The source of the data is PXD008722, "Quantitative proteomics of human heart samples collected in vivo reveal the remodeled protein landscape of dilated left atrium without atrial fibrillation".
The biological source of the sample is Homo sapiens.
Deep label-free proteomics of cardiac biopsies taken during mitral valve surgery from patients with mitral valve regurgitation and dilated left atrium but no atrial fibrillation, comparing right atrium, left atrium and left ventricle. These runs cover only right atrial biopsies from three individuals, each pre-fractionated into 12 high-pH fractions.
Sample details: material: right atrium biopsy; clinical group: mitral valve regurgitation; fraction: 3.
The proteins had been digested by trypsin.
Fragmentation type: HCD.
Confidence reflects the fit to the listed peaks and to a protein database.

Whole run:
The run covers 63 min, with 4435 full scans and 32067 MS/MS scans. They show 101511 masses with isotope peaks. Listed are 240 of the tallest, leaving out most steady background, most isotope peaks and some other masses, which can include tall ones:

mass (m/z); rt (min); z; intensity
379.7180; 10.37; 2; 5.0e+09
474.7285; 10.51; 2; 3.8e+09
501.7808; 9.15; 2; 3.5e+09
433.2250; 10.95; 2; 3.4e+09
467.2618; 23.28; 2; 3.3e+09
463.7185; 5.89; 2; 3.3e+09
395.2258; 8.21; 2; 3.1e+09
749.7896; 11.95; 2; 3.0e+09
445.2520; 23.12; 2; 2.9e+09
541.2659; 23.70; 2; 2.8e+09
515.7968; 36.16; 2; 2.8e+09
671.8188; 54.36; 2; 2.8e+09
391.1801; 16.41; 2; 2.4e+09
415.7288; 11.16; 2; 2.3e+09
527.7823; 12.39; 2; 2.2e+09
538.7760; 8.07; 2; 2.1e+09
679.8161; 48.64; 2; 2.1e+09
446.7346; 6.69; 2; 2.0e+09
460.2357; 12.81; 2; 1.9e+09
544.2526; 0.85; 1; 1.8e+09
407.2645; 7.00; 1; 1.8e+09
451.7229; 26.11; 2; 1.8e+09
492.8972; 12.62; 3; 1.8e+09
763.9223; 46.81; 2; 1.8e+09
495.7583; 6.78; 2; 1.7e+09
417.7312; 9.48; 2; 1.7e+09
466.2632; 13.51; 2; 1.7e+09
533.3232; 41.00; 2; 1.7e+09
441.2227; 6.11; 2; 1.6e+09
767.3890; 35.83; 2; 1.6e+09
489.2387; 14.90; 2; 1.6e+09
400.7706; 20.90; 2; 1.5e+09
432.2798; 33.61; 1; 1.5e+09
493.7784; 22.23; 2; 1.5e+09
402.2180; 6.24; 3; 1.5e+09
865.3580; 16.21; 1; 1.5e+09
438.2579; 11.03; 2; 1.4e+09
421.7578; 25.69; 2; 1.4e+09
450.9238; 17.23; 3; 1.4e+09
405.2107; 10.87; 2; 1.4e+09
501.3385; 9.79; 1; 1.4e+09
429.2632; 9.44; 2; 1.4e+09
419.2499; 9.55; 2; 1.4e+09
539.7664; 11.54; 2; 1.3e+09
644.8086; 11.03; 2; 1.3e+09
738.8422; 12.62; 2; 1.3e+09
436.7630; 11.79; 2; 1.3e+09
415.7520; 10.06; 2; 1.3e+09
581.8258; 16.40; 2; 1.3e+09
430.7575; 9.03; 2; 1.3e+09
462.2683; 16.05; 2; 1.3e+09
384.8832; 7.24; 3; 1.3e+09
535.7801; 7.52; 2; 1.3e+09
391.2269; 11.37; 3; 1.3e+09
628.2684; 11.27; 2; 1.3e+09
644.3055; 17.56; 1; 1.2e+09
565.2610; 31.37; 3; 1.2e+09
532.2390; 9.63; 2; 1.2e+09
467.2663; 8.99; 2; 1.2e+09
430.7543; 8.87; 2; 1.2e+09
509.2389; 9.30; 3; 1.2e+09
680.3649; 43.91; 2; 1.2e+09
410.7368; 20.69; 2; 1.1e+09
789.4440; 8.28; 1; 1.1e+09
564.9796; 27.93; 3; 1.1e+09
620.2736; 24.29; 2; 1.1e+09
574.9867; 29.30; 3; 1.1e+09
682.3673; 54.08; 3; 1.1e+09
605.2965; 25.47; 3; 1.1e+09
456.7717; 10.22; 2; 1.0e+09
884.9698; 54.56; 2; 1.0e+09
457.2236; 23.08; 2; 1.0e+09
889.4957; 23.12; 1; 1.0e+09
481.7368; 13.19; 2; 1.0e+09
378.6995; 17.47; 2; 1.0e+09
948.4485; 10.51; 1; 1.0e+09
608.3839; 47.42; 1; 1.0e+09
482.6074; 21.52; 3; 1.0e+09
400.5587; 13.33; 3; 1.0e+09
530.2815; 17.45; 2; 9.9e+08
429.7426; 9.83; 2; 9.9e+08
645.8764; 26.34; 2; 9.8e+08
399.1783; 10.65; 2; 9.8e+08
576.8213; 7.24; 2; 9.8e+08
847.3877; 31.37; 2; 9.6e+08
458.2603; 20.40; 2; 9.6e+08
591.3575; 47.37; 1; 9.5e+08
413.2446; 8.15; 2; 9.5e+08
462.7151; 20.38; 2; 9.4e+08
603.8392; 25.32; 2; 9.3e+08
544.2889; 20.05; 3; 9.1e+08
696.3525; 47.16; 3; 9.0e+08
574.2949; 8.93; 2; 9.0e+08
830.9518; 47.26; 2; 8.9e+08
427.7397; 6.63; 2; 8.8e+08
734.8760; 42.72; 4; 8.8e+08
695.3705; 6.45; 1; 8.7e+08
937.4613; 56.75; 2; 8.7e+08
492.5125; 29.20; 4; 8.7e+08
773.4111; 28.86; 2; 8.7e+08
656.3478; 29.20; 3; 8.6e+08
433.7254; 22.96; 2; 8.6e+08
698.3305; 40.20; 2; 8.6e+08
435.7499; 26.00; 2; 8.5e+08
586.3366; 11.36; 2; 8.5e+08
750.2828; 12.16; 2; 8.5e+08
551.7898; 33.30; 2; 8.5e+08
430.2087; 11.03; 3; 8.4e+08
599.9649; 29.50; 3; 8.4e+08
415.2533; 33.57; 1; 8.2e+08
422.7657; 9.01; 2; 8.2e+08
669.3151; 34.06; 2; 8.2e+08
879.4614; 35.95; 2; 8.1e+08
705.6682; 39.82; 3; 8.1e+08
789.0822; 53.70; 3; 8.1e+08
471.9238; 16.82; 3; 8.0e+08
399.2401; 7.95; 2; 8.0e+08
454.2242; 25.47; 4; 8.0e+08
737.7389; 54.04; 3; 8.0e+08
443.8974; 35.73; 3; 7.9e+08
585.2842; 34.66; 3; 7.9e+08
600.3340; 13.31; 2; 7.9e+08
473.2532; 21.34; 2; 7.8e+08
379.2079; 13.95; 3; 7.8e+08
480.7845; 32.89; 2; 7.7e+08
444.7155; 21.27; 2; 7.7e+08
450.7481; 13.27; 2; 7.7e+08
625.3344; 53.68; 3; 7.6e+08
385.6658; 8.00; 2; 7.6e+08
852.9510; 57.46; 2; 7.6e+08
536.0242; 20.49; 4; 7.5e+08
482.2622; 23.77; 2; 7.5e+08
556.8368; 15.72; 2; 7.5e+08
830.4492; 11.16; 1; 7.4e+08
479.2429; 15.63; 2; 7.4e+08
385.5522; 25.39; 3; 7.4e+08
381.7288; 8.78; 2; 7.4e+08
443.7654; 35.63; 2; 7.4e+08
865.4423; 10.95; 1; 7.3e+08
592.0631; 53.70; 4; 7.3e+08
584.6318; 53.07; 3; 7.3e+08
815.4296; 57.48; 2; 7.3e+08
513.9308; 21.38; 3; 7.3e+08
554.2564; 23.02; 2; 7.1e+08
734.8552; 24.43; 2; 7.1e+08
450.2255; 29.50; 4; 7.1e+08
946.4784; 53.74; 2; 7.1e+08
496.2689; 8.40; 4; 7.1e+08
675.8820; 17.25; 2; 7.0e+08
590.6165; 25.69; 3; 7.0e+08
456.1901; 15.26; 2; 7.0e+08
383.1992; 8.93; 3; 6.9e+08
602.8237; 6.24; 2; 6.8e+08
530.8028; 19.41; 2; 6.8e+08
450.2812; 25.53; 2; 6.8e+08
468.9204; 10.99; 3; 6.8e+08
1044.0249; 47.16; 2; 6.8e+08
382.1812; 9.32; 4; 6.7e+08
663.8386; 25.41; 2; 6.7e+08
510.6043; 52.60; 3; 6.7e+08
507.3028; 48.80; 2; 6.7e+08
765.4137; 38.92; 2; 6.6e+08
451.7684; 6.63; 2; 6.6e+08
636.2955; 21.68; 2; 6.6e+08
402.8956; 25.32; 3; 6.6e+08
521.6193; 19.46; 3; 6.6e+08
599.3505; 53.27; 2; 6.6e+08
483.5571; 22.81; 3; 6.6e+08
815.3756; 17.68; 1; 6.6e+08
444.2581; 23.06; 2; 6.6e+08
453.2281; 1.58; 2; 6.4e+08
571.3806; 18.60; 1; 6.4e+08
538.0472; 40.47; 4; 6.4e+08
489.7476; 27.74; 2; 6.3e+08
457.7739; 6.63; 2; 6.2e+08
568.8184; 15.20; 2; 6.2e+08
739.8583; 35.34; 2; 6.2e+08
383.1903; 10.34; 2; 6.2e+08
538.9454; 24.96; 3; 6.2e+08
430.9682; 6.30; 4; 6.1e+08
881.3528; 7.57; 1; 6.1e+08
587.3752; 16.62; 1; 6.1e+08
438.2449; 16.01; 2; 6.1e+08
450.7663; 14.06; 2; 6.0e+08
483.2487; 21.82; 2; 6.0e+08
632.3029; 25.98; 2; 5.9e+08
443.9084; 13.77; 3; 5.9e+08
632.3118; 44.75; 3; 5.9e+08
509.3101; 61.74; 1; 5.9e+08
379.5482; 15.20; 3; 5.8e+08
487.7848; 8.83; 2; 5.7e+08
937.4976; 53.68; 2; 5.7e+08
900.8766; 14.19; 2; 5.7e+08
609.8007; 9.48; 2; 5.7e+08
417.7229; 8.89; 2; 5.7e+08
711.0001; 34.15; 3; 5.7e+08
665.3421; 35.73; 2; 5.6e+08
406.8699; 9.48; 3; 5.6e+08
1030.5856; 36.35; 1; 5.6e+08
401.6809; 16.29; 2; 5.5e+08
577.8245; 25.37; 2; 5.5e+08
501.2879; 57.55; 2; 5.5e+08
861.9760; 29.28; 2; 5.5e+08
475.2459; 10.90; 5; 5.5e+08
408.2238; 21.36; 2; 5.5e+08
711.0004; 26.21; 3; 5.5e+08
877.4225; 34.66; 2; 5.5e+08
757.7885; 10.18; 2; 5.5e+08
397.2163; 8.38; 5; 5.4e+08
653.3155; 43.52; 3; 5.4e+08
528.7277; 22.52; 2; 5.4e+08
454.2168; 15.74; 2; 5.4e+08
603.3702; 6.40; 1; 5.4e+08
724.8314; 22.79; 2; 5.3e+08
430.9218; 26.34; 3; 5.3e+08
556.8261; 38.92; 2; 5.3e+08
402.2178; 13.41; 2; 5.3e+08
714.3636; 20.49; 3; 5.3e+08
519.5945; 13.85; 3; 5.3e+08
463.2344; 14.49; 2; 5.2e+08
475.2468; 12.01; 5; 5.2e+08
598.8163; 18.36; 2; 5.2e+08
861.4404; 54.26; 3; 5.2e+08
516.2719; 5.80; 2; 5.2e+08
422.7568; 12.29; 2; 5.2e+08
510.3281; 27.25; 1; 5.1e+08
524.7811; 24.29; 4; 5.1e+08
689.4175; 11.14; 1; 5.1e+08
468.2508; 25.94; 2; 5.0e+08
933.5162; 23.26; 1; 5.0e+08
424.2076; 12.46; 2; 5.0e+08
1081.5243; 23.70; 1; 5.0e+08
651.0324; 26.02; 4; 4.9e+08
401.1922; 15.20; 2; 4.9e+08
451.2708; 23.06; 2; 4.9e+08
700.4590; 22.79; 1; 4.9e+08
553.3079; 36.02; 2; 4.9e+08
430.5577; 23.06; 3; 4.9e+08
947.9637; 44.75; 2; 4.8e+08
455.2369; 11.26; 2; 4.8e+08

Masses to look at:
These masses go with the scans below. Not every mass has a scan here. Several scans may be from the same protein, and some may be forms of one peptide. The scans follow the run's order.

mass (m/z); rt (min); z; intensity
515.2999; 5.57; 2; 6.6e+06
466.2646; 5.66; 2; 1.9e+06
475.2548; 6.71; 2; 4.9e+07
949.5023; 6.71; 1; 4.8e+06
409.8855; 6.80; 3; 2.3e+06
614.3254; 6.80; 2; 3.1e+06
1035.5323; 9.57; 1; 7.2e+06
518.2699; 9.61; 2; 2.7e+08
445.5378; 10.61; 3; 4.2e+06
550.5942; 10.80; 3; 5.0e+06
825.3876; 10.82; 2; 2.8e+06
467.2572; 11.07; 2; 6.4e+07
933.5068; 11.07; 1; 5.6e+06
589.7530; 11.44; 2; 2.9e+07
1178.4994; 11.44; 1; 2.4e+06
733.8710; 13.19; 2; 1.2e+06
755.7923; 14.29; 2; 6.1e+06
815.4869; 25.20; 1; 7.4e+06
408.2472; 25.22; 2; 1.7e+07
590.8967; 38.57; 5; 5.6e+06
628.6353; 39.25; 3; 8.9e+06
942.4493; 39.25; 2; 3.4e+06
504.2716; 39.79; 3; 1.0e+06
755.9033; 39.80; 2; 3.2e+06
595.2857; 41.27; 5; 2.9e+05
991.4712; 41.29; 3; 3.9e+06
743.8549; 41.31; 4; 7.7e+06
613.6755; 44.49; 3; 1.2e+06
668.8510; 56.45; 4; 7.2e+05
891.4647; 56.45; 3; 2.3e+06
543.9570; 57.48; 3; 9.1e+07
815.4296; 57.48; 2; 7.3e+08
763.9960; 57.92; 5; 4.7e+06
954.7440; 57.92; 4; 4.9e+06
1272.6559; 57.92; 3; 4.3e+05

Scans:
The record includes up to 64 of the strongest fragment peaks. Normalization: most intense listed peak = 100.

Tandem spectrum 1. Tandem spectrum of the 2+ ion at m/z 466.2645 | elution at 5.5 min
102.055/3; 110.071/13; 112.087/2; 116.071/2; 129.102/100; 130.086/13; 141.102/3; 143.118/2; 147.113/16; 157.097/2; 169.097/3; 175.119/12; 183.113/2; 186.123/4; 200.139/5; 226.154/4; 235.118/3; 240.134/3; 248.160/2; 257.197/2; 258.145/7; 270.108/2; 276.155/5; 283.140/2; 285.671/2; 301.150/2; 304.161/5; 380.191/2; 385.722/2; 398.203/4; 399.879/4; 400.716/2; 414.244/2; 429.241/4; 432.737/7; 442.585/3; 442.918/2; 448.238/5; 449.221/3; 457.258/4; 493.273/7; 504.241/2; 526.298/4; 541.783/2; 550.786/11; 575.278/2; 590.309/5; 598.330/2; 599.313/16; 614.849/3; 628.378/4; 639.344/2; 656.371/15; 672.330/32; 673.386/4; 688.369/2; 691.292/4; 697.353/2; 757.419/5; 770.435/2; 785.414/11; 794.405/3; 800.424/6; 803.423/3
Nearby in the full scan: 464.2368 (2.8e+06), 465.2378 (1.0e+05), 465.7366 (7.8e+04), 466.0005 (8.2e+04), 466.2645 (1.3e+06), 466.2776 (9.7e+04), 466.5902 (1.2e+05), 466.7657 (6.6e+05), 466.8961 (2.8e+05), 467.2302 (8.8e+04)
Match: KERELEK
Probability: 65%
Fragment matches:
* 102.055 = imm E
* 112.087 = imm R-17
* 129.102 = y1-18
* 130.086 = y1-17
* 147.113 = y1
* 240.134 = b2-18
* 258.145 = b2
* 276.155 = y2
* 414.244 = b3
* 457.258 = precursor-18^2+
* 628.378 = a5
* 639.344 = b5-17
* 656.371 = b5
* 757.419 = a6
* 785.414 = b6
* 803.423 = y6

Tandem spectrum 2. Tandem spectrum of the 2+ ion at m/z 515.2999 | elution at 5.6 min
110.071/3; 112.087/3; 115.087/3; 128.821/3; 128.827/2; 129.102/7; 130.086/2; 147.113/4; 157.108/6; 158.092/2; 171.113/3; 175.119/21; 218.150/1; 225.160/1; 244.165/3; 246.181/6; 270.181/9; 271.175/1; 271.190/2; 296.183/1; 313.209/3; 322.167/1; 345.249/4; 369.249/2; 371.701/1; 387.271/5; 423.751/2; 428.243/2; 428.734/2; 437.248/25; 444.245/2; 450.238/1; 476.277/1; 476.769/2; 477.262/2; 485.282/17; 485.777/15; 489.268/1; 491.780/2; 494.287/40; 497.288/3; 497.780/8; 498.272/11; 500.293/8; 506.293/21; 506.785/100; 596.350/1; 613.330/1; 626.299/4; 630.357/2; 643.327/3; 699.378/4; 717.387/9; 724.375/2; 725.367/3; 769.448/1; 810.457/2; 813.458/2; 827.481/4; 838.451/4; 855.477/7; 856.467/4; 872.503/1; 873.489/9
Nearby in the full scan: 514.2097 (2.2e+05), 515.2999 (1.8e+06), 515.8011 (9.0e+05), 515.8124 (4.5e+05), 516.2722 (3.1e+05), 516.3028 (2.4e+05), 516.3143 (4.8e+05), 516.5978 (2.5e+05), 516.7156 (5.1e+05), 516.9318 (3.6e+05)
Match: RRSNEVLR
Probability: 99%
From: Aspartyl/asparaginyl beta-hydroxylase (ASPH, Q12797)
Fragment matches:
* 112.087 = imm R-17
* 157.108 = y1-18
* 158.092 = y1-17
* 175.119 = y1
* 271.175 = y2-17
* 296.183 = b2-17
* 313.209 = b2
* 322.167 = b5^2+
* 371.701 = b6^2+
* 387.271 = y3
* 428.243 = b7^2+
* 428.734 = y7-17^2+
* 437.248 = y7^2+
* 506.293 = precursor-18^2+
* 506.785 = precursor-17^2+
* 613.330 = y5-17
* 626.299 = b5-17
* 630.357 = y5
* 643.327 = b5
* 699.378 = y6-18
* 717.387 = y6
* 725.367 = b6-17
* 827.481 = a7
* 838.451 = b7-17
* 855.477 = b7
* 856.467 = y7-17
* 873.489 = y7

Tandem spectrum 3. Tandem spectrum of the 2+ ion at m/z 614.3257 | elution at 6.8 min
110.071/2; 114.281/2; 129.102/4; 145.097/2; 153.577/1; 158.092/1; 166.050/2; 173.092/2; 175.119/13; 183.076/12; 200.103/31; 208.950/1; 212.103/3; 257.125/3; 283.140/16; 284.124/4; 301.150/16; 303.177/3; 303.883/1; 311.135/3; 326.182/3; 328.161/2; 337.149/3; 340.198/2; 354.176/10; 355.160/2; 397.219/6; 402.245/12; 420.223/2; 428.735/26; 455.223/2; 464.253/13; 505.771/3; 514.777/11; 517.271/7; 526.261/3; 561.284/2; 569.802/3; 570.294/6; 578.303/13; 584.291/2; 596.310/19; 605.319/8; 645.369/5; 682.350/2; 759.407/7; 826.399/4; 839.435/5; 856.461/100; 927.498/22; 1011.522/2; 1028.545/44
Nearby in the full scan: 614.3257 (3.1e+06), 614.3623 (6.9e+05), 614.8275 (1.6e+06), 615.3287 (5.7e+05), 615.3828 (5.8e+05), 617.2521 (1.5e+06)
Match: AQTAPNKDVQR
Probability: 99%
From: Alanine--tRNA ligase, cytoplasmic (AARS1, P49588)
Fragment matches:
* 145.097 = TA-28 internal
* 158.092 = y1-17
* 173.092 = TA internal
* 175.119 = y1
* 183.076 = b2-17
* 200.103 = b2
* 212.103 = PN internal
* 283.140 = b3-18
* 284.124 = b3-17
* 301.150 = b3
* 303.177 = y2
* 340.198 = PNK internal
* 354.176 = b4-18
* 355.160 = b4-17
* 402.245 = y3
* 420.223 = y7-17^2+
* 428.735 = y7^2+
* 455.223 = PNKD internal
* 464.253 = y8^2+
* 505.771 = y9-18^2+
* 514.777 = y9^2+
* 517.271 = y4
* 569.802 = y10-18^2+
* 570.294 = y10-17^2+
* 605.319 = precursor-18^2+
* 645.369 = y5
* 682.350 = PNKDVQ internal
* 759.407 = y6
* 826.399 = b8
* 839.435 = y7-17
* 856.461 = y7
* 927.498 = y8
* 1011.522 = y9-17
* 1028.545 = y9

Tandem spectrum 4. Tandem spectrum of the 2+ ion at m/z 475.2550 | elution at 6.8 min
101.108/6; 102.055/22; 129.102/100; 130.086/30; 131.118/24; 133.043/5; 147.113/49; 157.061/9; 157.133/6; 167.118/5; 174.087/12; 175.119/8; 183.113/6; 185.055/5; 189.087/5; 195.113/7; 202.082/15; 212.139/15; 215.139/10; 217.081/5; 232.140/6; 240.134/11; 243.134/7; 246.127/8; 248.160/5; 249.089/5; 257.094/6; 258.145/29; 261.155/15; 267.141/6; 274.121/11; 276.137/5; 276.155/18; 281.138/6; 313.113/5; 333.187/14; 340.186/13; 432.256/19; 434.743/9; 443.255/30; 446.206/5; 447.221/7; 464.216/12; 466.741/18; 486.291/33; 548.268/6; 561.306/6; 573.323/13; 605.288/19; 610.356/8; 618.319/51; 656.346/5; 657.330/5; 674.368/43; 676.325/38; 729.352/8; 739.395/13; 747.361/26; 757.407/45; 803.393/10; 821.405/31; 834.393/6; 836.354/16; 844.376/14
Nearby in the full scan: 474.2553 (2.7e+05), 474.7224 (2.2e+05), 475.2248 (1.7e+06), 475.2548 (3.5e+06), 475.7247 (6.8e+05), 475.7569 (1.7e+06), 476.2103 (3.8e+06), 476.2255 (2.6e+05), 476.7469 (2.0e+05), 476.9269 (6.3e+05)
Match: KM[+15.9949]TSPLEK
Probability: 99%
From: NAD-dependent malic enzyme, mitochondrial (ME2, P23368)
Fragment matches:
* 101.108 = a1
* 102.055 = imm E
* 129.102 = y1-18
* 130.086 = y1-17
* 147.113 = y1
* 212.139 = b2-64
* 258.145 = y2-18
* 276.137 = b2
* 276.155 = y2
* 281.138 = b5^2+
* 340.186 = PLE internal
* 443.255 = precursor-64^2+
* 446.206 = b4-18
* 464.216 = b4
* 466.741 = precursor-17^2+
* 486.291 = y4
* 573.323 = y5
* 610.356 = b6-64
* 656.346 = b6-18
* 657.330 = b6-17
* 674.368 = y6
* 739.395 = b7-64
* 757.407 = y7-64
* 803.393 = b7
* 821.405 = y7
Likely interfering peptide: NSEGEVTGR (2+), giving y1 175.119, b2 202.082, y2 232.140, y3 333.187, y4 432.256, y6 618.319, y7 747.361, y8 834.393

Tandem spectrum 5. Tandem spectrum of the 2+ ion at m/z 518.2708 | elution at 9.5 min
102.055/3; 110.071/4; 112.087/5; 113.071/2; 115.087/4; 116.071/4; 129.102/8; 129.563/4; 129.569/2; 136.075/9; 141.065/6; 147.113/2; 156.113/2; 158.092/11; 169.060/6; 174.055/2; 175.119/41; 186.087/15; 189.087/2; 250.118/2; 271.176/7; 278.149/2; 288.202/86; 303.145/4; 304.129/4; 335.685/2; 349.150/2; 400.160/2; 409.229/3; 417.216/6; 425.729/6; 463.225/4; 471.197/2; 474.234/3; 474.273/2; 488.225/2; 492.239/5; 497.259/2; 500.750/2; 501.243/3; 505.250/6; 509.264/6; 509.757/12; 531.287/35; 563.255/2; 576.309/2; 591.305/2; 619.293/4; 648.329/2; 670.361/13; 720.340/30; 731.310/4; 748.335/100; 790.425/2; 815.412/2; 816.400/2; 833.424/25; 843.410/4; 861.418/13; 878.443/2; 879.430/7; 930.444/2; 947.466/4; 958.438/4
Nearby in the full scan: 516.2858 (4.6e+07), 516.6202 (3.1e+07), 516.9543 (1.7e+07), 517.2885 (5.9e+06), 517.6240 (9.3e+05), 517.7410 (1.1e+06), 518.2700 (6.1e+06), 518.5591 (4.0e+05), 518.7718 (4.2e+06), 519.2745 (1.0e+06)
Match: ANYRGGEIR
Probability: 99%
From: Cytochrome b-c1 complex subunit 2, mitochondrial (UQCRC2, P22695)
Fragment matches:
* 102.055 = imm E
* 112.087 = imm R-17
* 136.075 = imm Y
* 158.092 = a2
* 169.060 = b2-17
* 175.119 = y1
* 186.087 = b2
* 271.176 = y2-17
* 288.202 = y2
* 335.685 = y6-17^2+
* 349.150 = b3
* 417.216 = y7-17^2+
* 425.729 = y7^2+
* 474.234 = y8-17^2+
* 488.225 = b4-17
* 505.250 = b4
* 509.264 = precursor-18^2+
* 509.757 = precursor-17^2+
* 531.287 = y5
* 619.293 = b6
* 670.361 = y6-17
* 720.340 = a7
* 731.310 = b7-17
* 748.335 = b7
* 833.424 = y7-17
* 843.410 = b8-18
* 861.418 = b8
* 947.466 = y8-17

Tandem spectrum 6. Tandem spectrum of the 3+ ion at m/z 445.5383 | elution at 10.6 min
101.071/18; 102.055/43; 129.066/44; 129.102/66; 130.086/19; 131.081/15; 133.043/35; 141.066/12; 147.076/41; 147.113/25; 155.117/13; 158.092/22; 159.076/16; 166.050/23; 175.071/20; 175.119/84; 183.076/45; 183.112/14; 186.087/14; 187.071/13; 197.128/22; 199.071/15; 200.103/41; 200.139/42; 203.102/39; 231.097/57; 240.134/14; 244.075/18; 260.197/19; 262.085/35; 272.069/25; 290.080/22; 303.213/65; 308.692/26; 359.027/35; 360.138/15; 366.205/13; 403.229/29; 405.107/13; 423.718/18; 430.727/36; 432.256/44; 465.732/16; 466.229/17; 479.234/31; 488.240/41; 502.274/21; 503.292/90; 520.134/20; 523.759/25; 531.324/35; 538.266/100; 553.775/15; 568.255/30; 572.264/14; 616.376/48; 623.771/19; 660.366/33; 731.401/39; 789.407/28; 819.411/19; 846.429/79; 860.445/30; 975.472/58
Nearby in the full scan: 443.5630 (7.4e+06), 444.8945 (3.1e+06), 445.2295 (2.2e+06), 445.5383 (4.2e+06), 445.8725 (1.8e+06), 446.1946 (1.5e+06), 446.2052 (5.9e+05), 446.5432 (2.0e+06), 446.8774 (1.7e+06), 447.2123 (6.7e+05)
Match: AQC[+57.0215]EDDLAEKR
Probability: 99%
From: Aspartyl/asparaginyl beta-hydroxylase (ASPH, Q12797)
Fragment matches:
* 101.071 = imm Q
* 102.055 = imm E
* 133.043 = imm C(cam)
* 158.092 = y1-17
* 175.119 = y1
* 183.076 = b2-17
* 200.103 = b2
* 303.213 = y2
* 308.692 = y5^2+
* 366.205 = y6^2+
* 405.107 = C[+57.0215]ED internal
* 423.718 = y7^2+
* 432.256 = y3
* 479.234 = y8-18^2+
* 488.240 = y8^2+
* 503.292 = y4
* 520.134 = C[+57.0215]EDD internal
* 568.255 = y9^2+
* 616.376 = y5
* 623.771 = y10-17^2+
* 731.401 = y6
* 846.429 = y7
* 975.472 = y8

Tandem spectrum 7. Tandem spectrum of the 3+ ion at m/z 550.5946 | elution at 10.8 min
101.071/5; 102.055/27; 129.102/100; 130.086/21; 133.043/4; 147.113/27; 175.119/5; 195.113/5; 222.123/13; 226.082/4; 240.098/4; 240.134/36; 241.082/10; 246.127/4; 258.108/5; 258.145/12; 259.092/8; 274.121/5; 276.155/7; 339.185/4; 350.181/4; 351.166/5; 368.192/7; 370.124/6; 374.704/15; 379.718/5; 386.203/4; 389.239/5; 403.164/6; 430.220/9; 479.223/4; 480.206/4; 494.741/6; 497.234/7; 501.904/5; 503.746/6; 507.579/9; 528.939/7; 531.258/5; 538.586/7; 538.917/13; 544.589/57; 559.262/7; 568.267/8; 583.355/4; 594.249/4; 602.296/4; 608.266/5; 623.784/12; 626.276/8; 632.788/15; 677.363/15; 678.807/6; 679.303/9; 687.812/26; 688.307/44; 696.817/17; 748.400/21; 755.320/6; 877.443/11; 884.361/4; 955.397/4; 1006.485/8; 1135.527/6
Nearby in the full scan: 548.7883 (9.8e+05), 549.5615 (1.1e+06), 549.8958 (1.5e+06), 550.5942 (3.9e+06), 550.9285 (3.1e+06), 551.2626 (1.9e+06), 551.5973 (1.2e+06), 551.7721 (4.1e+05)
Match: EKQEEEEAKC[+57.0215]LEK
Probability: 99%
From: E3 ubiquitin-protein ligase HUWE1 (HUWE1, Q7Z6Z7)
Fragment matches:
* 101.071 = imm Q
* 102.055 = a1
* 129.102 = y1-18
* 130.086 = y1-17
* 133.043 = imm C(cam)
* 147.113 = y1
* 240.098 = QE-18 internal
* 240.134 = b2-18
* 241.082 = EE-18 internal
* 246.127 = C[+57.0215]L-28 internal
* 258.108 = QE internal
* 258.145 = b2
* 259.092 = EE internal
* 274.121 = C[+57.0215]L internal
* 276.155 = y2
* 339.185 = y5^2+
* 368.192 = b3-18
* 374.704 = y6^2+
* 386.203 = b3
* 389.239 = y3
* 403.164 = C[+57.0215]LE internal
* 430.220 = y7-18^2+
* 494.741 = y8-18^2+
* 497.234 = b4-18
* 503.746 = y8^2+
* 507.579 = y12^3+
* 531.258 = y4-18
* 544.589 = precursor-18^3+
* 559.262 = y9-18^2+
* 568.267 = y9^2+
* 623.784 = y10-18^2+
* 626.276 = b5-18
* 632.788 = y10^2+
* 677.363 = y5
* 678.807 = b11-18^2+
* 679.303 = b11-17^2+
* 687.812 = b11^2+
* 688.307 = y11-17^2+
* 696.817 = y11^2+
* 748.400 = y6
* 755.320 = b6-18
* 877.443 = y7
* 884.361 = b7-18
* 955.397 = b8-18
* 1006.485 = y8
* 1135.527 = y9

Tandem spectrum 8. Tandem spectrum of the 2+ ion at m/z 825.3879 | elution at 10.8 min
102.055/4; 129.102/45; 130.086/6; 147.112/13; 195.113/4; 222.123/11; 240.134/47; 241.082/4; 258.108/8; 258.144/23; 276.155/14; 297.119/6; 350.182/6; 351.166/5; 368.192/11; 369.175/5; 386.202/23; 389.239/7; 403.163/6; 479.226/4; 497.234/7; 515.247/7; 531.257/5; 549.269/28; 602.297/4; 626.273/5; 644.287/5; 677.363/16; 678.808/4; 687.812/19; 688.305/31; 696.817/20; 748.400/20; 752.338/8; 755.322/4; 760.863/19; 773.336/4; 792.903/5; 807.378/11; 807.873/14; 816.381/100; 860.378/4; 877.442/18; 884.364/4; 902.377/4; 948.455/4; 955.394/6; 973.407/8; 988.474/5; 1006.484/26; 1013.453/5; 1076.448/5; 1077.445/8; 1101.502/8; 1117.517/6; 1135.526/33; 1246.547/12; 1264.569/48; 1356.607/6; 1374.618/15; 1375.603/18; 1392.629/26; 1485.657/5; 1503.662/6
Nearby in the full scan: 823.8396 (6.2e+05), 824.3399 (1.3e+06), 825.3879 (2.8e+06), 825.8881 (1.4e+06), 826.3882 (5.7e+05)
Same neutral mass as scan 7, at another charge and at about the same time. Shared peaks include scan 7's y2, y3, y5, y6, y7, y8, y9 and y11^2+.
Match: EKQEEEEAKC[+57.0215]LEK
Probability: 99%
From: E3 ubiquitin-protein ligase HUWE1 (HUWE1, Q7Z6Z7)
Fragment matches:
* 102.055 = a1
* 129.102 = y1-18
* 130.086 = y1-17
* 147.112 = y1
* 240.134 = b2-18
* 258.108 = QE internal
* 258.144 = b2
* 276.155 = y2
* 368.192 = b3-18
* 369.175 = b3-17
* 386.202 = b3
* 389.239 = y3
* 403.163 = C[+57.0215]LE internal
* 497.234 = b4-18
* 515.247 = b4
* 531.257 = y4-18
* 549.269 = y4
* 626.273 = b5-18
* 644.287 = b5
* 677.363 = y5
* 678.808 = b11-18^2+
* 687.812 = b11^2+
* 688.305 = y11-17^2+
* 696.817 = y11^2+
* 748.400 = y6
* 752.338 = b12^2+
* 755.322 = b6-18
* 760.863 = y12^2+
* 773.336 = b6
* 816.381 = precursor-18^2+
* 877.442 = y7
* 884.364 = b7-18
* 902.377 = b7
* 955.394 = b8-18
* 973.407 = b8
* 988.474 = y8-18
* 1006.484 = y8
* 1101.502 = b9
* 1117.517 = y9-18
* 1135.526 = y9
* 1264.569 = y10
* 1356.607 = b11-18
* 1374.618 = b11
* 1375.603 = y11-17
* 1392.629 = y11
* 1485.657 = b12-18
* 1503.662 = b12

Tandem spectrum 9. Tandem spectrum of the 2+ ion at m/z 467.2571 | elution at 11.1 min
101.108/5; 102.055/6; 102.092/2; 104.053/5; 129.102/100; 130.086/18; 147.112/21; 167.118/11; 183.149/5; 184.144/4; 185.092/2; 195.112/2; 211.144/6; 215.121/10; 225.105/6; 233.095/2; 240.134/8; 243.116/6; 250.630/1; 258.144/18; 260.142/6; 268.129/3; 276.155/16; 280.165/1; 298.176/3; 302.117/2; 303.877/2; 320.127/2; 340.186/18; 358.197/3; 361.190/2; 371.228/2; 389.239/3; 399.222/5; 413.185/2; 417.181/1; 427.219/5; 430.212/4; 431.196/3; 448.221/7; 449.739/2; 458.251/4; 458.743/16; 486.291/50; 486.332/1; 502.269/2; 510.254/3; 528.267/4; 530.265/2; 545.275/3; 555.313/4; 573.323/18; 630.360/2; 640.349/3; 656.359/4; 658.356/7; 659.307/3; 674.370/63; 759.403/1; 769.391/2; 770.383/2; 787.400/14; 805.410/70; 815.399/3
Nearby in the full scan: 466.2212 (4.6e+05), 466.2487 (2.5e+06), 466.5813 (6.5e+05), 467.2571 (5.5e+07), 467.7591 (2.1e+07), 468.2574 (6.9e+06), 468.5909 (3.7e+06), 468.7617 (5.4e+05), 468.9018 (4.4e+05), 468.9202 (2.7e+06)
Compared with scan 4, the neutral mass is about 16.00 Da lighter. The peaks in common include scan 4's y1, y2, y4, y5 and y6. Shifted by that mass: that scan's b2 to 260.142, b4 to 448.221, b7 to 787.400, y7 to 805.410.
Match: KMTSPLEK
Probability: 99%
From: NAD-dependent malic enzyme, mitochondrial (ME2, P23368)
Fragment matches:
* 101.108 = a1
* 102.055 = imm E
* 104.053 = imm M
* 129.102 = y1-18
* 130.086 = y1-17
* 147.112 = y1
* 183.149 = PL-28 internal
* 185.092 = SP internal
* 211.144 = PL internal
* 233.095 = MT internal
* 243.116 = b2-17
* 258.144 = y2-18
* 260.142 = b2
* 276.155 = y2
* 280.165 = SPL-18 internal
* 298.176 = SPL internal
* 302.117 = MTS-18 internal
* 320.127 = MTS internal
* 340.186 = PLE internal
* 361.190 = b3
* 371.228 = y3-18
* 389.239 = y3
* 399.222 = TSPL internal
* 417.181 = MTSP internal
* 427.219 = SPLE internal
* 430.212 = b4-18
* 431.196 = b4-17
* 448.221 = b4
* 458.251 = precursor-18^2+
* 458.743 = precursor-17^2+
* 486.291 = y4
* 545.275 = b5
* 555.313 = y5-18
* 573.323 = y5
* 630.360 = a6
* 640.349 = b6-18
* 656.359 = y6-18
* 658.356 = b6
* 674.370 = y6
* 759.403 = a7
* 769.391 = b7-18
* 787.400 = b7
* 805.410 = y7

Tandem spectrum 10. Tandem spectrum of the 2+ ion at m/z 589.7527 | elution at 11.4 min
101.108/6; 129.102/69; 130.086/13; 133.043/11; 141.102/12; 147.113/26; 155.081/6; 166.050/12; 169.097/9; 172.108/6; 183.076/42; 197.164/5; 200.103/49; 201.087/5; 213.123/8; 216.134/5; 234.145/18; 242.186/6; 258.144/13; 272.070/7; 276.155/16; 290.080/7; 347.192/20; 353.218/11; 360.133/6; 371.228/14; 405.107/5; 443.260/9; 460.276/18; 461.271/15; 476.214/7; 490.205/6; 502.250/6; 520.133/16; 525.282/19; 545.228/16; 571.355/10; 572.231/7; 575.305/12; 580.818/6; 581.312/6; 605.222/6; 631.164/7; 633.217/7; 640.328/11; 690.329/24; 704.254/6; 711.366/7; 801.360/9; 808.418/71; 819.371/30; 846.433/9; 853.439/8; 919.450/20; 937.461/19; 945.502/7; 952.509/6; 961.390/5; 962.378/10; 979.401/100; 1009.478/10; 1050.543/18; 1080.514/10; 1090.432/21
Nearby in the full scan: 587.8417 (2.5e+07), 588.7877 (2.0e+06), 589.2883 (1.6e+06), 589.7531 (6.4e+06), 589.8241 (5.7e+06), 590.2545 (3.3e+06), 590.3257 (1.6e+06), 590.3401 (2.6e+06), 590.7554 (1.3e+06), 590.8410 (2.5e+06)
Compared with scan 6, this peptide measures about 156.10 Da lighter. Recurring here: that scan's b2. Shifted by that mass: that scan's y2 to 147.113 (y1 here), y3 to 276.155 (y2 here), y4 to 347.192 (y3 here), y5 to 460.276 (y4 here), y6 to 575.305 (y5 here).
Match: AQC[+57.0215]EDDLAEK
Probability: 99%
From: Aspartyl/asparaginyl beta-hydroxylase (ASPH, Q12797)
Fragment matches:
* 101.108 = imm K
* 129.102 = y1-18
* 130.086 = y1-17
* 133.043 = imm C(cam)
* 147.113 = y1
* 172.108 = a2
* 183.076 = b2-17
* 200.103 = b2
* 201.087 = AE internal
* 258.144 = y2-18
* 272.070 = C[+57.0215]E-18 internal
* 276.155 = y2
* 290.080 = C[+57.0215]E internal
* 347.192 = y3
* 360.133 = b3
* 405.107 = C[+57.0215]ED internal
* 460.276 = y4
* 490.205 = y8^2+
* 520.133 = C[+57.0215]EDD internal
* 545.228 = y9-18^2+
* 575.305 = y5
* 690.329 = y6
* 801.360 = y7-18
* 819.371 = y7
* 961.390 = y8-18
* 962.378 = y8-17
* 979.401 = y8
* 1090.432 = y9-17

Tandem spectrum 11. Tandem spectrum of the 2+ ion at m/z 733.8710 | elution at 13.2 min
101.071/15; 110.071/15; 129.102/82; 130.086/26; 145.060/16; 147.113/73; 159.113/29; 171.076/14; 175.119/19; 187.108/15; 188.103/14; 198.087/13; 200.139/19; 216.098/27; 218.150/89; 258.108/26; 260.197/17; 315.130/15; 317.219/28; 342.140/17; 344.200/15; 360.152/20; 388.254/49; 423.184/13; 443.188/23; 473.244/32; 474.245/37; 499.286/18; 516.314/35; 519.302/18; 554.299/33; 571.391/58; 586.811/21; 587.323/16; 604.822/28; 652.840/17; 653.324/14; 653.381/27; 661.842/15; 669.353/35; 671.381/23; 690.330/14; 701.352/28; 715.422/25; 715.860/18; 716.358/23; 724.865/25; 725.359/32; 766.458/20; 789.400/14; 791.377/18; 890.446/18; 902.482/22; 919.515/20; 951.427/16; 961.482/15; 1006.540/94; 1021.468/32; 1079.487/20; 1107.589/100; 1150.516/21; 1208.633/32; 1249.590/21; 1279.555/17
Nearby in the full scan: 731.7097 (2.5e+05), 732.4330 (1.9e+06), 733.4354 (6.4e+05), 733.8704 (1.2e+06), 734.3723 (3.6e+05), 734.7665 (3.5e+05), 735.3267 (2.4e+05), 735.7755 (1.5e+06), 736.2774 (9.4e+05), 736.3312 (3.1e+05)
Match: GSNTTSH[+15.9949]LHQAVAK
Probability: 90%
From: Cytochrome b-c1 complex subunit 2, mitochondrial (UQCRC2, P22695)
Fragment matches:
* 101.071 = imm Q
* 110.071 = imm H
* 129.102 = y1-18
* 130.086 = y1-17
* 145.060 = b2
* 147.113 = y1
* 188.103 = NT-28 internal
* 198.087 = NT-18 internal
* 200.139 = y2-18
* 216.098 = NT internal
* 218.150 = y2
* 317.219 = y3
* 342.140 = b4-18
* 360.152 = b4
* 388.254 = y4
* 443.188 = b5-18
* 499.286 = y5-17
* 516.314 = y5
* 554.299 = y10^2+
* 604.822 = y11^2+
* 652.840 = y12-18^2+
* 653.324 = y12-17^2+
* 661.842 = y12^2+
* 724.865 = precursor-18^2+
* 725.359 = precursor-17^2+
* 766.458 = y7
* 902.482 = y8-17
* 919.515 = y8
* 951.427 = b9
* 1006.540 = y9
* 1079.487 = b10
* 1107.589 = y10
* 1150.516 = b11
* 1208.633 = y11
* 1249.590 = b12

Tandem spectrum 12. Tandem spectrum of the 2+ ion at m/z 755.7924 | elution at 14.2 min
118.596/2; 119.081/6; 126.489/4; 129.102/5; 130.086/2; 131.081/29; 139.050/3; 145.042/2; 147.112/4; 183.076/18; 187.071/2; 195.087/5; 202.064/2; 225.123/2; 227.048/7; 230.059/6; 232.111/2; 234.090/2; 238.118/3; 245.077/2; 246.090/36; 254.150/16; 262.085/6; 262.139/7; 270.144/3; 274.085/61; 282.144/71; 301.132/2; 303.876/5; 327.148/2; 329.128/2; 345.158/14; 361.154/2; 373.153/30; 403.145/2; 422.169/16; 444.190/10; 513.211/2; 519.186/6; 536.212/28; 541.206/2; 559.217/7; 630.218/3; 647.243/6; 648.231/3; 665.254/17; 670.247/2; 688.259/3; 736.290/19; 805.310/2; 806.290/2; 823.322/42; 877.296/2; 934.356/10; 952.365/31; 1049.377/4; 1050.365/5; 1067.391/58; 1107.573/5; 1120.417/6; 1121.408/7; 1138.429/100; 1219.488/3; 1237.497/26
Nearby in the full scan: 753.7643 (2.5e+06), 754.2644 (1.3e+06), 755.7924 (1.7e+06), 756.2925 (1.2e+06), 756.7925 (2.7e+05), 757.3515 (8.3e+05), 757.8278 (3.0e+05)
Match: unassigned

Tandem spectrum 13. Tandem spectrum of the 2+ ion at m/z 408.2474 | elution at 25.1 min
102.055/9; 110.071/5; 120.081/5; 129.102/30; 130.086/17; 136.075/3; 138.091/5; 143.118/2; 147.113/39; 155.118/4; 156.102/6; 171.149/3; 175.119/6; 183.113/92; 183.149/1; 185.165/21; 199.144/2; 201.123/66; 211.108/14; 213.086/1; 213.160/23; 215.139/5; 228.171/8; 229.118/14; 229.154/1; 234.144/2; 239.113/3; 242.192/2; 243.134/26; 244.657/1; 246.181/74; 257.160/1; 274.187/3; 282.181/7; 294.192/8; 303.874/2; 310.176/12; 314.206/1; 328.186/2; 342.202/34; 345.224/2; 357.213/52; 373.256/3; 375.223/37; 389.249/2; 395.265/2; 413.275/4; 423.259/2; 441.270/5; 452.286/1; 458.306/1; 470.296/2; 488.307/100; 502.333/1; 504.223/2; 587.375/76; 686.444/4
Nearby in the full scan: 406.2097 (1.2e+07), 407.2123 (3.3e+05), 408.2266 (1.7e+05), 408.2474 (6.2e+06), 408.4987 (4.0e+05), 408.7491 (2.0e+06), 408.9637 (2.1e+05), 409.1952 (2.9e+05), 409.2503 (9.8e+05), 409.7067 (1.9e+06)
Match: EVVLEVK
Probability: 99%
From: Alpha-1-syntrophin (SNTA1, Q13424)
Fragment matches:
* 102.055 = a1
* 129.102 = y1-18
* 130.086 = y1-17
* 147.113 = y1
* 171.149 = VV-28 internal
* 185.165 = VL-28 internal
* 199.144 = VV internal
* 201.123 = a2
* 211.108 = b2-18
* 213.160 = VL internal
* 215.139 = LE-28 internal
* 228.171 = y2-18
* 229.118 = b2
* 229.154 = y2-17
* 243.134 = LE internal
* 244.657 = y4^2+
* 246.181 = y2
* 294.192 = y5^2+
* 310.176 = b3-18
* 328.186 = b3
* 342.202 = VLE internal
* 357.213 = y3-18
* 375.223 = y3
* 413.275 = a4
* 423.259 = b4-18
* 441.270 = b4
* 470.296 = y4-18
* 488.307 = y4
* 587.375 = y5
* 686.444 = y6

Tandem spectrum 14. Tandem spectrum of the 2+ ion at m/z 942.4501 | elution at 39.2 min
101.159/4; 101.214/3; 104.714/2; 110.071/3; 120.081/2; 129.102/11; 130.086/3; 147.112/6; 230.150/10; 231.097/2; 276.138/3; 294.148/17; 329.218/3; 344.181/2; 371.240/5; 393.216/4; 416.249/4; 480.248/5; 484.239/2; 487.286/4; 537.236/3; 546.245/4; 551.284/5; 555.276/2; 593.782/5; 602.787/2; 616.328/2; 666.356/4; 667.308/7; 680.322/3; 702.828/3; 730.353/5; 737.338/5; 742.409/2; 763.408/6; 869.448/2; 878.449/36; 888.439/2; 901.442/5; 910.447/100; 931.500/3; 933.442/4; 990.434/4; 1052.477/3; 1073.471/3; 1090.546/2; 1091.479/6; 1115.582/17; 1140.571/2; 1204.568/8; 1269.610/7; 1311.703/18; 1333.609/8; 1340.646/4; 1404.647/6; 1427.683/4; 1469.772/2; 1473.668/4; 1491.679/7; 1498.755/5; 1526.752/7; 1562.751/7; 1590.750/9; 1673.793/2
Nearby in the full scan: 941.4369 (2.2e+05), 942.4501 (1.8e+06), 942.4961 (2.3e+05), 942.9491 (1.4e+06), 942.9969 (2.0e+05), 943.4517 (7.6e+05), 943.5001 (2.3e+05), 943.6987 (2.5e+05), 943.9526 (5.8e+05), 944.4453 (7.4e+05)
Match: TIRPM[+15.9949]DMETIEASVM[+15.9949]K
Probability: 95%
From: Pyruvate dehydrogenase E1 component subunit beta, mitochondrial (PDHB, P11177)
Fragment matches:
* 129.102 = y1-18
* 130.086 = y1-17
* 147.112 = y1
* 230.150 = y2-64
* 276.138 = y2-18
* 294.148 = y2
* 329.218 = y3-64
* 371.240 = b3
* 393.216 = y3
* 416.249 = y4-64
* 480.248 = y4
* 487.286 = y5-64
* 537.236 = b9-18^2+
* 546.245 = b9^2+
* 551.284 = y5
* 593.782 = b10-18^2+
* 602.787 = b10^2+
* 616.328 = y6-64
* 667.308 = b11^2+
* 680.322 = y6
* 702.828 = b12^2+
* 730.353 = b6
* 737.338 = b13-18^2+
* 910.447 = precursor-64^2+
* 933.442 = precursor-18^2+
* 990.434 = b8
* 1073.471 = b9-18
* 1090.546 = y10-64
* 1091.479 = b9
* 1140.571 = b10-64
* 1204.568 = b10
* 1269.610 = b11-64
* 1333.609 = b11
* 1340.646 = b12-64
* 1404.647 = b12
* 1427.683 = b13-64
* 1473.668 = b13-18
* 1491.679 = b13
* 1526.752 = b14-64
* 1562.751 = a14
* 1590.750 = b14
* 1673.793 = b15-64
Likely interfering peptide: TELASAPVPSPAPPPEAPR (2+), giving b2 231.097, b3 344.181, y6 666.356, y7 763.408, y9 931.500, y11 1115.582, y13 1311.703, y15 1469.772

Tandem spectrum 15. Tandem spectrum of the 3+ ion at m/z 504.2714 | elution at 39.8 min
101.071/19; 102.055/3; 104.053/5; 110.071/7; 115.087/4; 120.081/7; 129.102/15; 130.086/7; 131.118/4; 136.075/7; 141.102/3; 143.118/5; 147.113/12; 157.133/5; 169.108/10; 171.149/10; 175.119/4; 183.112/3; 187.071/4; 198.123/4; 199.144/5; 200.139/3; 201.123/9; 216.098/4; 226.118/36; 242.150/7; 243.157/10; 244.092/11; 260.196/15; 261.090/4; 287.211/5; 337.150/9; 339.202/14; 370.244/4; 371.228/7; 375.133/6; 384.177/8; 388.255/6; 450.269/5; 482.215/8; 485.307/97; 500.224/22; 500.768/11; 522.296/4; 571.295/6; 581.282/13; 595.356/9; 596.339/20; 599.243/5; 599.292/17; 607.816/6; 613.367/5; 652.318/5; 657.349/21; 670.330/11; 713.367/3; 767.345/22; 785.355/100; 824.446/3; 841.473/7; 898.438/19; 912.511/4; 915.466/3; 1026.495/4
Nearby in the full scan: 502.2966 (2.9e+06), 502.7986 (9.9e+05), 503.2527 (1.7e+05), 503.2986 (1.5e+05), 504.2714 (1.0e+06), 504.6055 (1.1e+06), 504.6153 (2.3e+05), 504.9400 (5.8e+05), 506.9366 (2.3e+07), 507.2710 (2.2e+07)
Match: [+27.9949]-RWEVADLQPQLK
Probability: 85%
From: Cytochrome b-c1 complex subunit 2, mitochondrial (UQCRC2, P22695)
Fragment matches:
* 101.071 = imm Q
* 102.055 = imm E
* 129.102 = y1-18
* 130.086 = y1-17
* 147.113 = y1
* 187.071 = AD internal
* 198.123 = QP-28 internal
* 226.118 = QP internal
* 242.150 = LQ internal
* 243.157 = y4^2+
* 260.196 = y2
* 339.202 = LQP internal
* 370.244 = y3-18
* 371.228 = y3-17
* 384.177 = b6-18^2+
* 388.255 = y3
* 482.215 = b3-18
* 485.307 = y4
* 500.224 = b3
* 571.295 = a4
* 581.282 = b4-18
* 596.339 = y5-17
* 599.292 = b4
* 613.367 = y5
* 652.318 = b5-18
* 670.330 = b5
* 767.345 = b6-18
* 785.355 = b6
* 824.446 = y7-17
* 841.473 = y7
* 898.438 = b7
* 912.511 = y8
* 1026.495 = b8

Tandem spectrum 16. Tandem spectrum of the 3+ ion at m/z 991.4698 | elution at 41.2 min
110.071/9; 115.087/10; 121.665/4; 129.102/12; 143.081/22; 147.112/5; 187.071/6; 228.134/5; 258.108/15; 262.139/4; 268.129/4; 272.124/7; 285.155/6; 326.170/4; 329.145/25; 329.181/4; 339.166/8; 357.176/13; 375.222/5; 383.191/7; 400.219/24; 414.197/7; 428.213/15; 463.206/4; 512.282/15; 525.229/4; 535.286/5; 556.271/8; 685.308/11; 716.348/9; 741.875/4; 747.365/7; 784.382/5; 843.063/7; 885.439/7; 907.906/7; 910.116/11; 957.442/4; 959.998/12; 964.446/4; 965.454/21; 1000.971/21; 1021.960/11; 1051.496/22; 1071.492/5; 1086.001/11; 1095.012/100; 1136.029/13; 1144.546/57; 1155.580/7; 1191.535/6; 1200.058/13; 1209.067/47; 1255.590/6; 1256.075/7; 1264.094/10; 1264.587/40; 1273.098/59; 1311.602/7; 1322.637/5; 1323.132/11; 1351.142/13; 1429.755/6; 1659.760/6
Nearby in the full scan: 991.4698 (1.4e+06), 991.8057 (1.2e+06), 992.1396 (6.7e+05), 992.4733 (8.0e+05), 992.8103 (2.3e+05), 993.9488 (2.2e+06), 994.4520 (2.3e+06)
Match: AAEGVQEVSTAC[+57.0215]TWNGRPC[+57.0215]SLSVHIDK
Probability: 99%
From: Alpha-1-syntrophin (SNTA1, Q13424)
Fragment matches:
* 110.071 = imm H
* 115.087 = a2
* 129.102 = y1-18
* 143.081 = b2
* 147.112 = y1
* 187.071 = EG internal
* 228.134 = VQ internal
* 258.108 = QE internal
* 262.139 = y2
* 272.124 = b3
* 285.155 = GVQ internal
* 329.145 = b4
* 339.166 = VQE-18 internal
* 357.176 = VQE internal
* 375.222 = y3
* 400.219 = a5
* 414.197 = EGVQ internal
* 428.213 = b5
* 512.282 = y4
* 556.271 = b6
* 685.308 = b7
* 741.875 = y13^2+
* 784.382 = b8
* 885.439 = y15^2+
* 965.454 = y16^2+
* 1000.971 = y17^2+
* 1051.496 = y18^2+
* 1086.001 = y19-18^2+
* 1095.012 = y19^2+
* 1136.029 = y20-17^2+
* 1144.546 = y20^2+
* 1155.580 = y10
* 1200.058 = y21-18^2+
* 1209.067 = y21^2+
* 1264.094 = y22-18^2+
* 1264.587 = y22-17^2+
* 1273.098 = y22^2+
* 1322.637 = y23^2+
* 1323.132 = y23^2+ iso1
* 1351.142 = y24^2+

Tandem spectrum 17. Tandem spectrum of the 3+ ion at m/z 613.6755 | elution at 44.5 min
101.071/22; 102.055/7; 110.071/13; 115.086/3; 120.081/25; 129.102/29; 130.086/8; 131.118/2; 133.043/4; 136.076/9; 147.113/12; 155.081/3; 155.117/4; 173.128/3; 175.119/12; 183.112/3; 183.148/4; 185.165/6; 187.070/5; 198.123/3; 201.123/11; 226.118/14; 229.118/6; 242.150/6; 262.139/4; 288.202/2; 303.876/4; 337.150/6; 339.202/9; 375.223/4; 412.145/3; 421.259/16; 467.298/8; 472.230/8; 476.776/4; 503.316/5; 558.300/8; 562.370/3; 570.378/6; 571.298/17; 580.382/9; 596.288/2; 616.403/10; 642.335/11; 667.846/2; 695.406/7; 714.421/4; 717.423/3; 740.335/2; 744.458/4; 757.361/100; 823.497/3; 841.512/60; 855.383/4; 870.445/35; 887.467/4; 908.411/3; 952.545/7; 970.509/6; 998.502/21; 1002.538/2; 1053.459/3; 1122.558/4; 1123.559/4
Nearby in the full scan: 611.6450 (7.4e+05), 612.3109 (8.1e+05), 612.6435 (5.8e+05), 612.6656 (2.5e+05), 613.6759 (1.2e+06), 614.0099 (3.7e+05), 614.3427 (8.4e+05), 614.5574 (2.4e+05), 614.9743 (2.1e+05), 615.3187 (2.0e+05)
Match: RWEVADLQPQLKIDK
Probability: 99%
From: Cytochrome b-c1 complex subunit 2, mitochondrial (UQCRC2, P22695)
Fragment matches:
* 101.071 = imm Q
* 102.055 = imm E
* 129.102 = y1-18
* 130.086 = y1-17
* 147.113 = y1
* 187.070 = AD internal
* 198.123 = QP-28 internal
* 201.123 = EV-28 internal
* 226.118 = QP internal
* 229.118 = EV internal
* 242.150 = LQ internal
* 262.139 = y2
* 339.202 = LQP internal
* 375.223 = y3
* 421.259 = y7^2+
* 467.298 = PQLK internal
* 472.230 = b3
* 476.776 = y8-17^2+
* 503.316 = y4
* 571.298 = b4
* 580.382 = PQLKI internal
* 616.403 = y5
* 642.335 = b5
* 695.406 = PQLKID internal
* 740.335 = b6-17
* 744.458 = y6
* 757.361 = b6
* 823.497 = y7-18
* 841.512 = y7
* 870.445 = b7
* 952.545 = y8-17
* 970.509 = a8
* 998.502 = b8

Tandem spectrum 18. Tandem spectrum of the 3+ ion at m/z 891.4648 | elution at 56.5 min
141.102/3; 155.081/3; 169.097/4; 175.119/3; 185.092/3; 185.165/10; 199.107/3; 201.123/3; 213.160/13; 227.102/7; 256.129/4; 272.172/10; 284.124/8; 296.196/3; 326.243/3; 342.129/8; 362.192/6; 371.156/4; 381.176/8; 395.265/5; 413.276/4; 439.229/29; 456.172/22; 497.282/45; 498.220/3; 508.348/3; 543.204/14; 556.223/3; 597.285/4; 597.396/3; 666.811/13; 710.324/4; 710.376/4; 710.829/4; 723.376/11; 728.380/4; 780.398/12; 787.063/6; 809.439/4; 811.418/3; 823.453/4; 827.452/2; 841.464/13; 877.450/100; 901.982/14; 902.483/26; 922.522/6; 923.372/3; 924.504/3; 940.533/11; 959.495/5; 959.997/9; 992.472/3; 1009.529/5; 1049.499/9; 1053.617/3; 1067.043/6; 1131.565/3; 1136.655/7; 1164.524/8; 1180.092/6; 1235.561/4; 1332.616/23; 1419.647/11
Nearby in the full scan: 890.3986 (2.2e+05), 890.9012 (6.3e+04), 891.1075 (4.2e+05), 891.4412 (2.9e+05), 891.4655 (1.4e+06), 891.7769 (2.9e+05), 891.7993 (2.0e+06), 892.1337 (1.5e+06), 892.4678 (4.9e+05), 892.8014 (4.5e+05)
Match: VLLSLAEDVLTVSPADGDPGPEPGAPR
Probability: 99%
From: Alpha-1-syntrophin (SNTA1, Q13424)
Fragment matches:
* 141.102 = PA-28 internal
* 155.081 = PG internal
* 169.097 = PA internal
* 175.119 = y1
* 185.092 = SP internal
* 185.165 = a2
* 199.107 = PE-28 internal
* 201.123 = LS internal
* 213.160 = b2
* 227.102 = PE internal
* 256.129 = SPA internal
* 272.172 = y2
* 284.124 = PAD internal
* 326.243 = b3
* 362.192 = y7^2+
* 371.156 = SPAD internal
* 381.176 = PGPE internal
* 395.265 = b4-18
* 413.276 = b4
* 439.229 = y9^2+
* 456.172 = PADGD internal
* 497.282 = y5
* 508.348 = b5-18
* 597.396 = b6
* 666.811 = y14^2+
* 710.324 = y15^2+
* 710.829 = y15^2+ iso1
* 723.376 = y7
* 780.398 = y8
* 823.453 = b8-18
* 841.464 = b8
* 877.450 = y9
* 922.522 = b9-18
* 940.533 = b9
* 992.472 = y10
* 1049.499 = y11
* 1053.617 = b10
* 1136.655 = b11-18
* 1164.524 = y12
* 1235.561 = y13
* 1332.616 = y14
* 1419.647 = y15

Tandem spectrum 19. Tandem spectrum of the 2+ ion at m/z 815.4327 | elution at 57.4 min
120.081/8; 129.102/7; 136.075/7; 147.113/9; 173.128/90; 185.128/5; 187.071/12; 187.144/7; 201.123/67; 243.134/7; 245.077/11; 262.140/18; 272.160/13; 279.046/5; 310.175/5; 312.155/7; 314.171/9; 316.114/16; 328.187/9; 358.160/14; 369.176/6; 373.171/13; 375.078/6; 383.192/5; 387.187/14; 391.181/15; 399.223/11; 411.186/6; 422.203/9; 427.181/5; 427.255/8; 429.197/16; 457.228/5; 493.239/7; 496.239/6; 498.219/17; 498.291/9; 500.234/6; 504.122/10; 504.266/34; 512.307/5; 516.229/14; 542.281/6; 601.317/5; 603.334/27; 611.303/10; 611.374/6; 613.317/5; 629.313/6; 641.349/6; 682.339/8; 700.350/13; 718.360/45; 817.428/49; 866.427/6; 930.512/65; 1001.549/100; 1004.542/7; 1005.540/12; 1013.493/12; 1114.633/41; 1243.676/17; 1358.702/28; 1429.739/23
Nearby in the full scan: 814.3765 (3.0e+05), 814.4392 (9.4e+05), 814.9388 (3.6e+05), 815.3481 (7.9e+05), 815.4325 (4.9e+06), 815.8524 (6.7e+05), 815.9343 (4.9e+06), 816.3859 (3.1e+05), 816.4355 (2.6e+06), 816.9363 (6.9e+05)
Match: SLADELALVDVLEDK
Probability: 99%
From: L-lactate dehydrogenase B chain (LDHB, P07195)
Fragment matches:
* 129.102 = y1-18
* 147.113 = y1
* 173.128 = a2
* 185.128 = LA internal
* 187.071 = AD internal
* 201.123 = b2
* 243.134 = EL internal
* 245.077 = DE internal
* 262.140 = y2
* 272.160 = b3
* 314.171 = ELA internal
* 316.114 = ADE internal
* 328.187 = LVD internal
* 358.160 = DEL internal
* 369.176 = b4-18
* 373.171 = y3-18
* 387.187 = b4
* 391.181 = y3
* 399.223 = ALVD internal
* 427.255 = ELAL internal
* 429.197 = LADE internal
* 457.228 = DVLE internal
* 498.219 = b5-18
* 504.266 = y4
* 516.229 = b5
* 601.317 = a6
* 603.334 = y5
* 611.303 = b6-18
* 629.313 = b6
* 682.339 = b7-18
* 700.350 = b7
* 718.360 = y6
* 817.428 = y7
* 930.512 = y8
* 1001.549 = y9
* 1114.633 = y10
* 1243.676 = y11
* 1358.702 = y12
* 1429.739 = y13

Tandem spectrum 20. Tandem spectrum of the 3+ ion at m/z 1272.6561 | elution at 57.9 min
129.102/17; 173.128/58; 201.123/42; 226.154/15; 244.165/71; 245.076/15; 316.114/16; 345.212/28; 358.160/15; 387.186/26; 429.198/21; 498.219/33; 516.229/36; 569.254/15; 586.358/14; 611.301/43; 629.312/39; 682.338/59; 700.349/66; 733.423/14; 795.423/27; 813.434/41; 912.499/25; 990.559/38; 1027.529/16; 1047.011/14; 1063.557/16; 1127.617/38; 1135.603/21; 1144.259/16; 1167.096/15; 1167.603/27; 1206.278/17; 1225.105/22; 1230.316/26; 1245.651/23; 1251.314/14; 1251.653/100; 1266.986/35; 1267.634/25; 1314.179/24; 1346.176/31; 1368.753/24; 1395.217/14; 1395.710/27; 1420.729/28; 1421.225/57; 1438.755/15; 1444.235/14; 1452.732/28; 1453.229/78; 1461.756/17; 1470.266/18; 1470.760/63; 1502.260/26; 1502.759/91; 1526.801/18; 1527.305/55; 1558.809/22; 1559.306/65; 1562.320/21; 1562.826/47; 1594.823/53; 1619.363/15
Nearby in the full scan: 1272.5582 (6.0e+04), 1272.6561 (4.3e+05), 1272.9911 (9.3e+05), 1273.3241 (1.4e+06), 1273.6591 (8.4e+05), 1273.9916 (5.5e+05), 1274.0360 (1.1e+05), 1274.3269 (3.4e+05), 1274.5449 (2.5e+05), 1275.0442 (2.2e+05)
Against scan 19, the neutral mass is about 2186.10 Da heavier. The peaks in common include scan 19's b2, b4, b5, b6 and b7.
Match: SLADELALVDVLEDKLKGEM[+15.9949]M[+15.9949]DLQHGSLFLQTPK
Probability: 90%
From: L-lactate dehydrogenase B chain (LDHB, P07195)
Fragment matches:
* 129.102 = y1-18
* 173.128 = a2
* 201.123 = b2
* 226.154 = y2-18
* 244.165 = y2
* 245.076 = DE internal
* 316.114 = ADE internal
* 345.212 = y3
* 358.160 = DEL internal
* 387.186 = b4
* 429.198 = LADE internal
* 498.219 = b5-18
* 516.229 = b5
* 586.358 = y5
* 611.301 = b6-18
* 629.312 = b6
* 682.338 = b7-18
* 700.349 = b7
* 733.423 = y6
* 795.423 = b8-18
* 813.434 = b8
* 912.499 = b9
* 990.559 = y9
* 1027.529 = b10
* 1127.617 = y10
* 1251.314 = precursor-64^3+
* 1266.986 = precursor-17^3+
* 1395.217 = y24^2+
* 1395.710 = y24^2+ iso1
* 1420.729 = y25-64^2+
* 1421.225 = y25-64^2+ iso1
* 1452.732 = y25^2+
* 1453.229 = y25^2+ iso1
* 1470.266 = y26-64^2+
* 1502.260 = y26^2+
* 1526.801 = y27-64^2+
* 1527.305 = y27-64^2+ iso1
* 1558.809 = y27^2+
* 1559.306 = y27^2+ iso1
* 1594.823 = b15-17

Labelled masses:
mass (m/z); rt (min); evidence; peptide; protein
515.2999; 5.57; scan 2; RRSNEVLR; ASPH
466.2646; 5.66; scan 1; KERELEK (uncertain); -
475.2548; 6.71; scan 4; KM[+15.9949]TSPLEK; ME2
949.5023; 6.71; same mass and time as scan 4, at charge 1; KM[+15.9949]TSPLEK; ME2
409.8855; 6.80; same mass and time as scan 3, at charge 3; AQTAPNKDVQR; AARS1
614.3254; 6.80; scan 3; AQTAPNKDVQR; AARS1
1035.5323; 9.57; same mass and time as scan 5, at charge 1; ANYRGGEIR; UQCRC2
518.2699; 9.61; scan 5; ANYRGGEIR; UQCRC2
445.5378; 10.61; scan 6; AQC[+57.0215]EDDLAEKR; ASPH
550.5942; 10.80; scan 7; EKQEEEEAKC[+57.0215]LEK; HUWE1
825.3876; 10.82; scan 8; EKQEEEEAKC[+57.0215]LEK; HUWE1
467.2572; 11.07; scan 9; KMTSPLEK; ME2
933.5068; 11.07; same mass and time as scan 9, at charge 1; KMTSPLEK; ME2
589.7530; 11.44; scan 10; AQC[+57.0215]EDDLAEK; ASPH
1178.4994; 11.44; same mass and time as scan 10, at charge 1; AQC[+57.0215]EDDLAEK; ASPH
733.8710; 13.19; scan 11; GSNTTSH[+15.9949]LHQAVAK; UQCRC2
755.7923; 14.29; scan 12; no label; -
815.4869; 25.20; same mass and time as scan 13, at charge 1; EVVLEVK; SNTA1
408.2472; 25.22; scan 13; EVVLEVK; SNTA1
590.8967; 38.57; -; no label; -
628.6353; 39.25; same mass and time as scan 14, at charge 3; TIRPM[+15.9949]DMETIEASVM[+15.9949]K; PDHB
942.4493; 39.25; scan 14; TIRPM[+15.9949]DMETIEASVM[+15.9949]K; PDHB
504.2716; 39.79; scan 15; [+27.9949]-RWEVADLQPQLK; UQCRC2
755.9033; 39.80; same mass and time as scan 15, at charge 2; [+27.9949]-RWEVADLQPQLK; UQCRC2
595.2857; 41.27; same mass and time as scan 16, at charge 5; AAEGVQEVSTAC[+57.0215]TWNGRPC[+57.0215]SLSVHIDK; SNTA1
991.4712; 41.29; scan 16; AAEGVQEVSTAC[+57.0215]TWNGRPC[+57.0215]SLSVHIDK; SNTA1
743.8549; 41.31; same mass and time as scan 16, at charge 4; AAEGVQEVSTAC[+57.0215]TWNGRPC[+57.0215]SLSVHIDK; SNTA1
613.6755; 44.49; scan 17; RWEVADLQPQLKIDK; UQCRC2
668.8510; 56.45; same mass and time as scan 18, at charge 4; VLLSLAEDVLTVSPADGDPGPEPGAPR; SNTA1
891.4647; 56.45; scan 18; VLLSLAEDVLTVSPADGDPGPEPGAPR; SNTA1
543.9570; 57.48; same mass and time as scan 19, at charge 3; SLADELALVDVLEDK; LDHB
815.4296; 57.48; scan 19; SLADELALVDVLEDK; LDHB
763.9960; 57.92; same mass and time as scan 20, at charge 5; SLADELALVDVLEDKLKGEM[+15.9949]M[+15.9949]DLQHGSLFLQTPK; LDHB
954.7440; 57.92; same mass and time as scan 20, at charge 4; SLADELALVDVLEDKLKGEM[+15.9949]M[+15.9949]DLQHGSLFLQTPK; LDHB
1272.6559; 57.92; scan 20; SLADELALVDVLEDKLKGEM[+15.9949]M[+15.9949]DLQHGSLFLQTPK; LDHB

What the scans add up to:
- Scans 2, 6 and 10: 3 peptides of Aspartyl/asparaginyl beta-hydroxylase (ASPH, Q12797). These scans cover residues 382-399 of its 758 residues.
- Scans 5, 11, 15 and 17: 4 peptides of Cytochrome b-c1 complex subunit 2, mitochondrial (UQCRC2, P22695). These scans cover residues 148-162, 251-259 and 302-315 of its 453 residues.
- Scans 13, 16 and 18: 3 peptides of Alpha-1-syntrophin (SNTA1, Q13424). These scans cover residues 31-57, 161-167 and 403-429 of its 505 residues.
- Scans 19 and 20: 2 peptides of L-lactate dehydrogenase B chain (LDHB, P07195). These scans cover residues 44-77 of its 334 residues.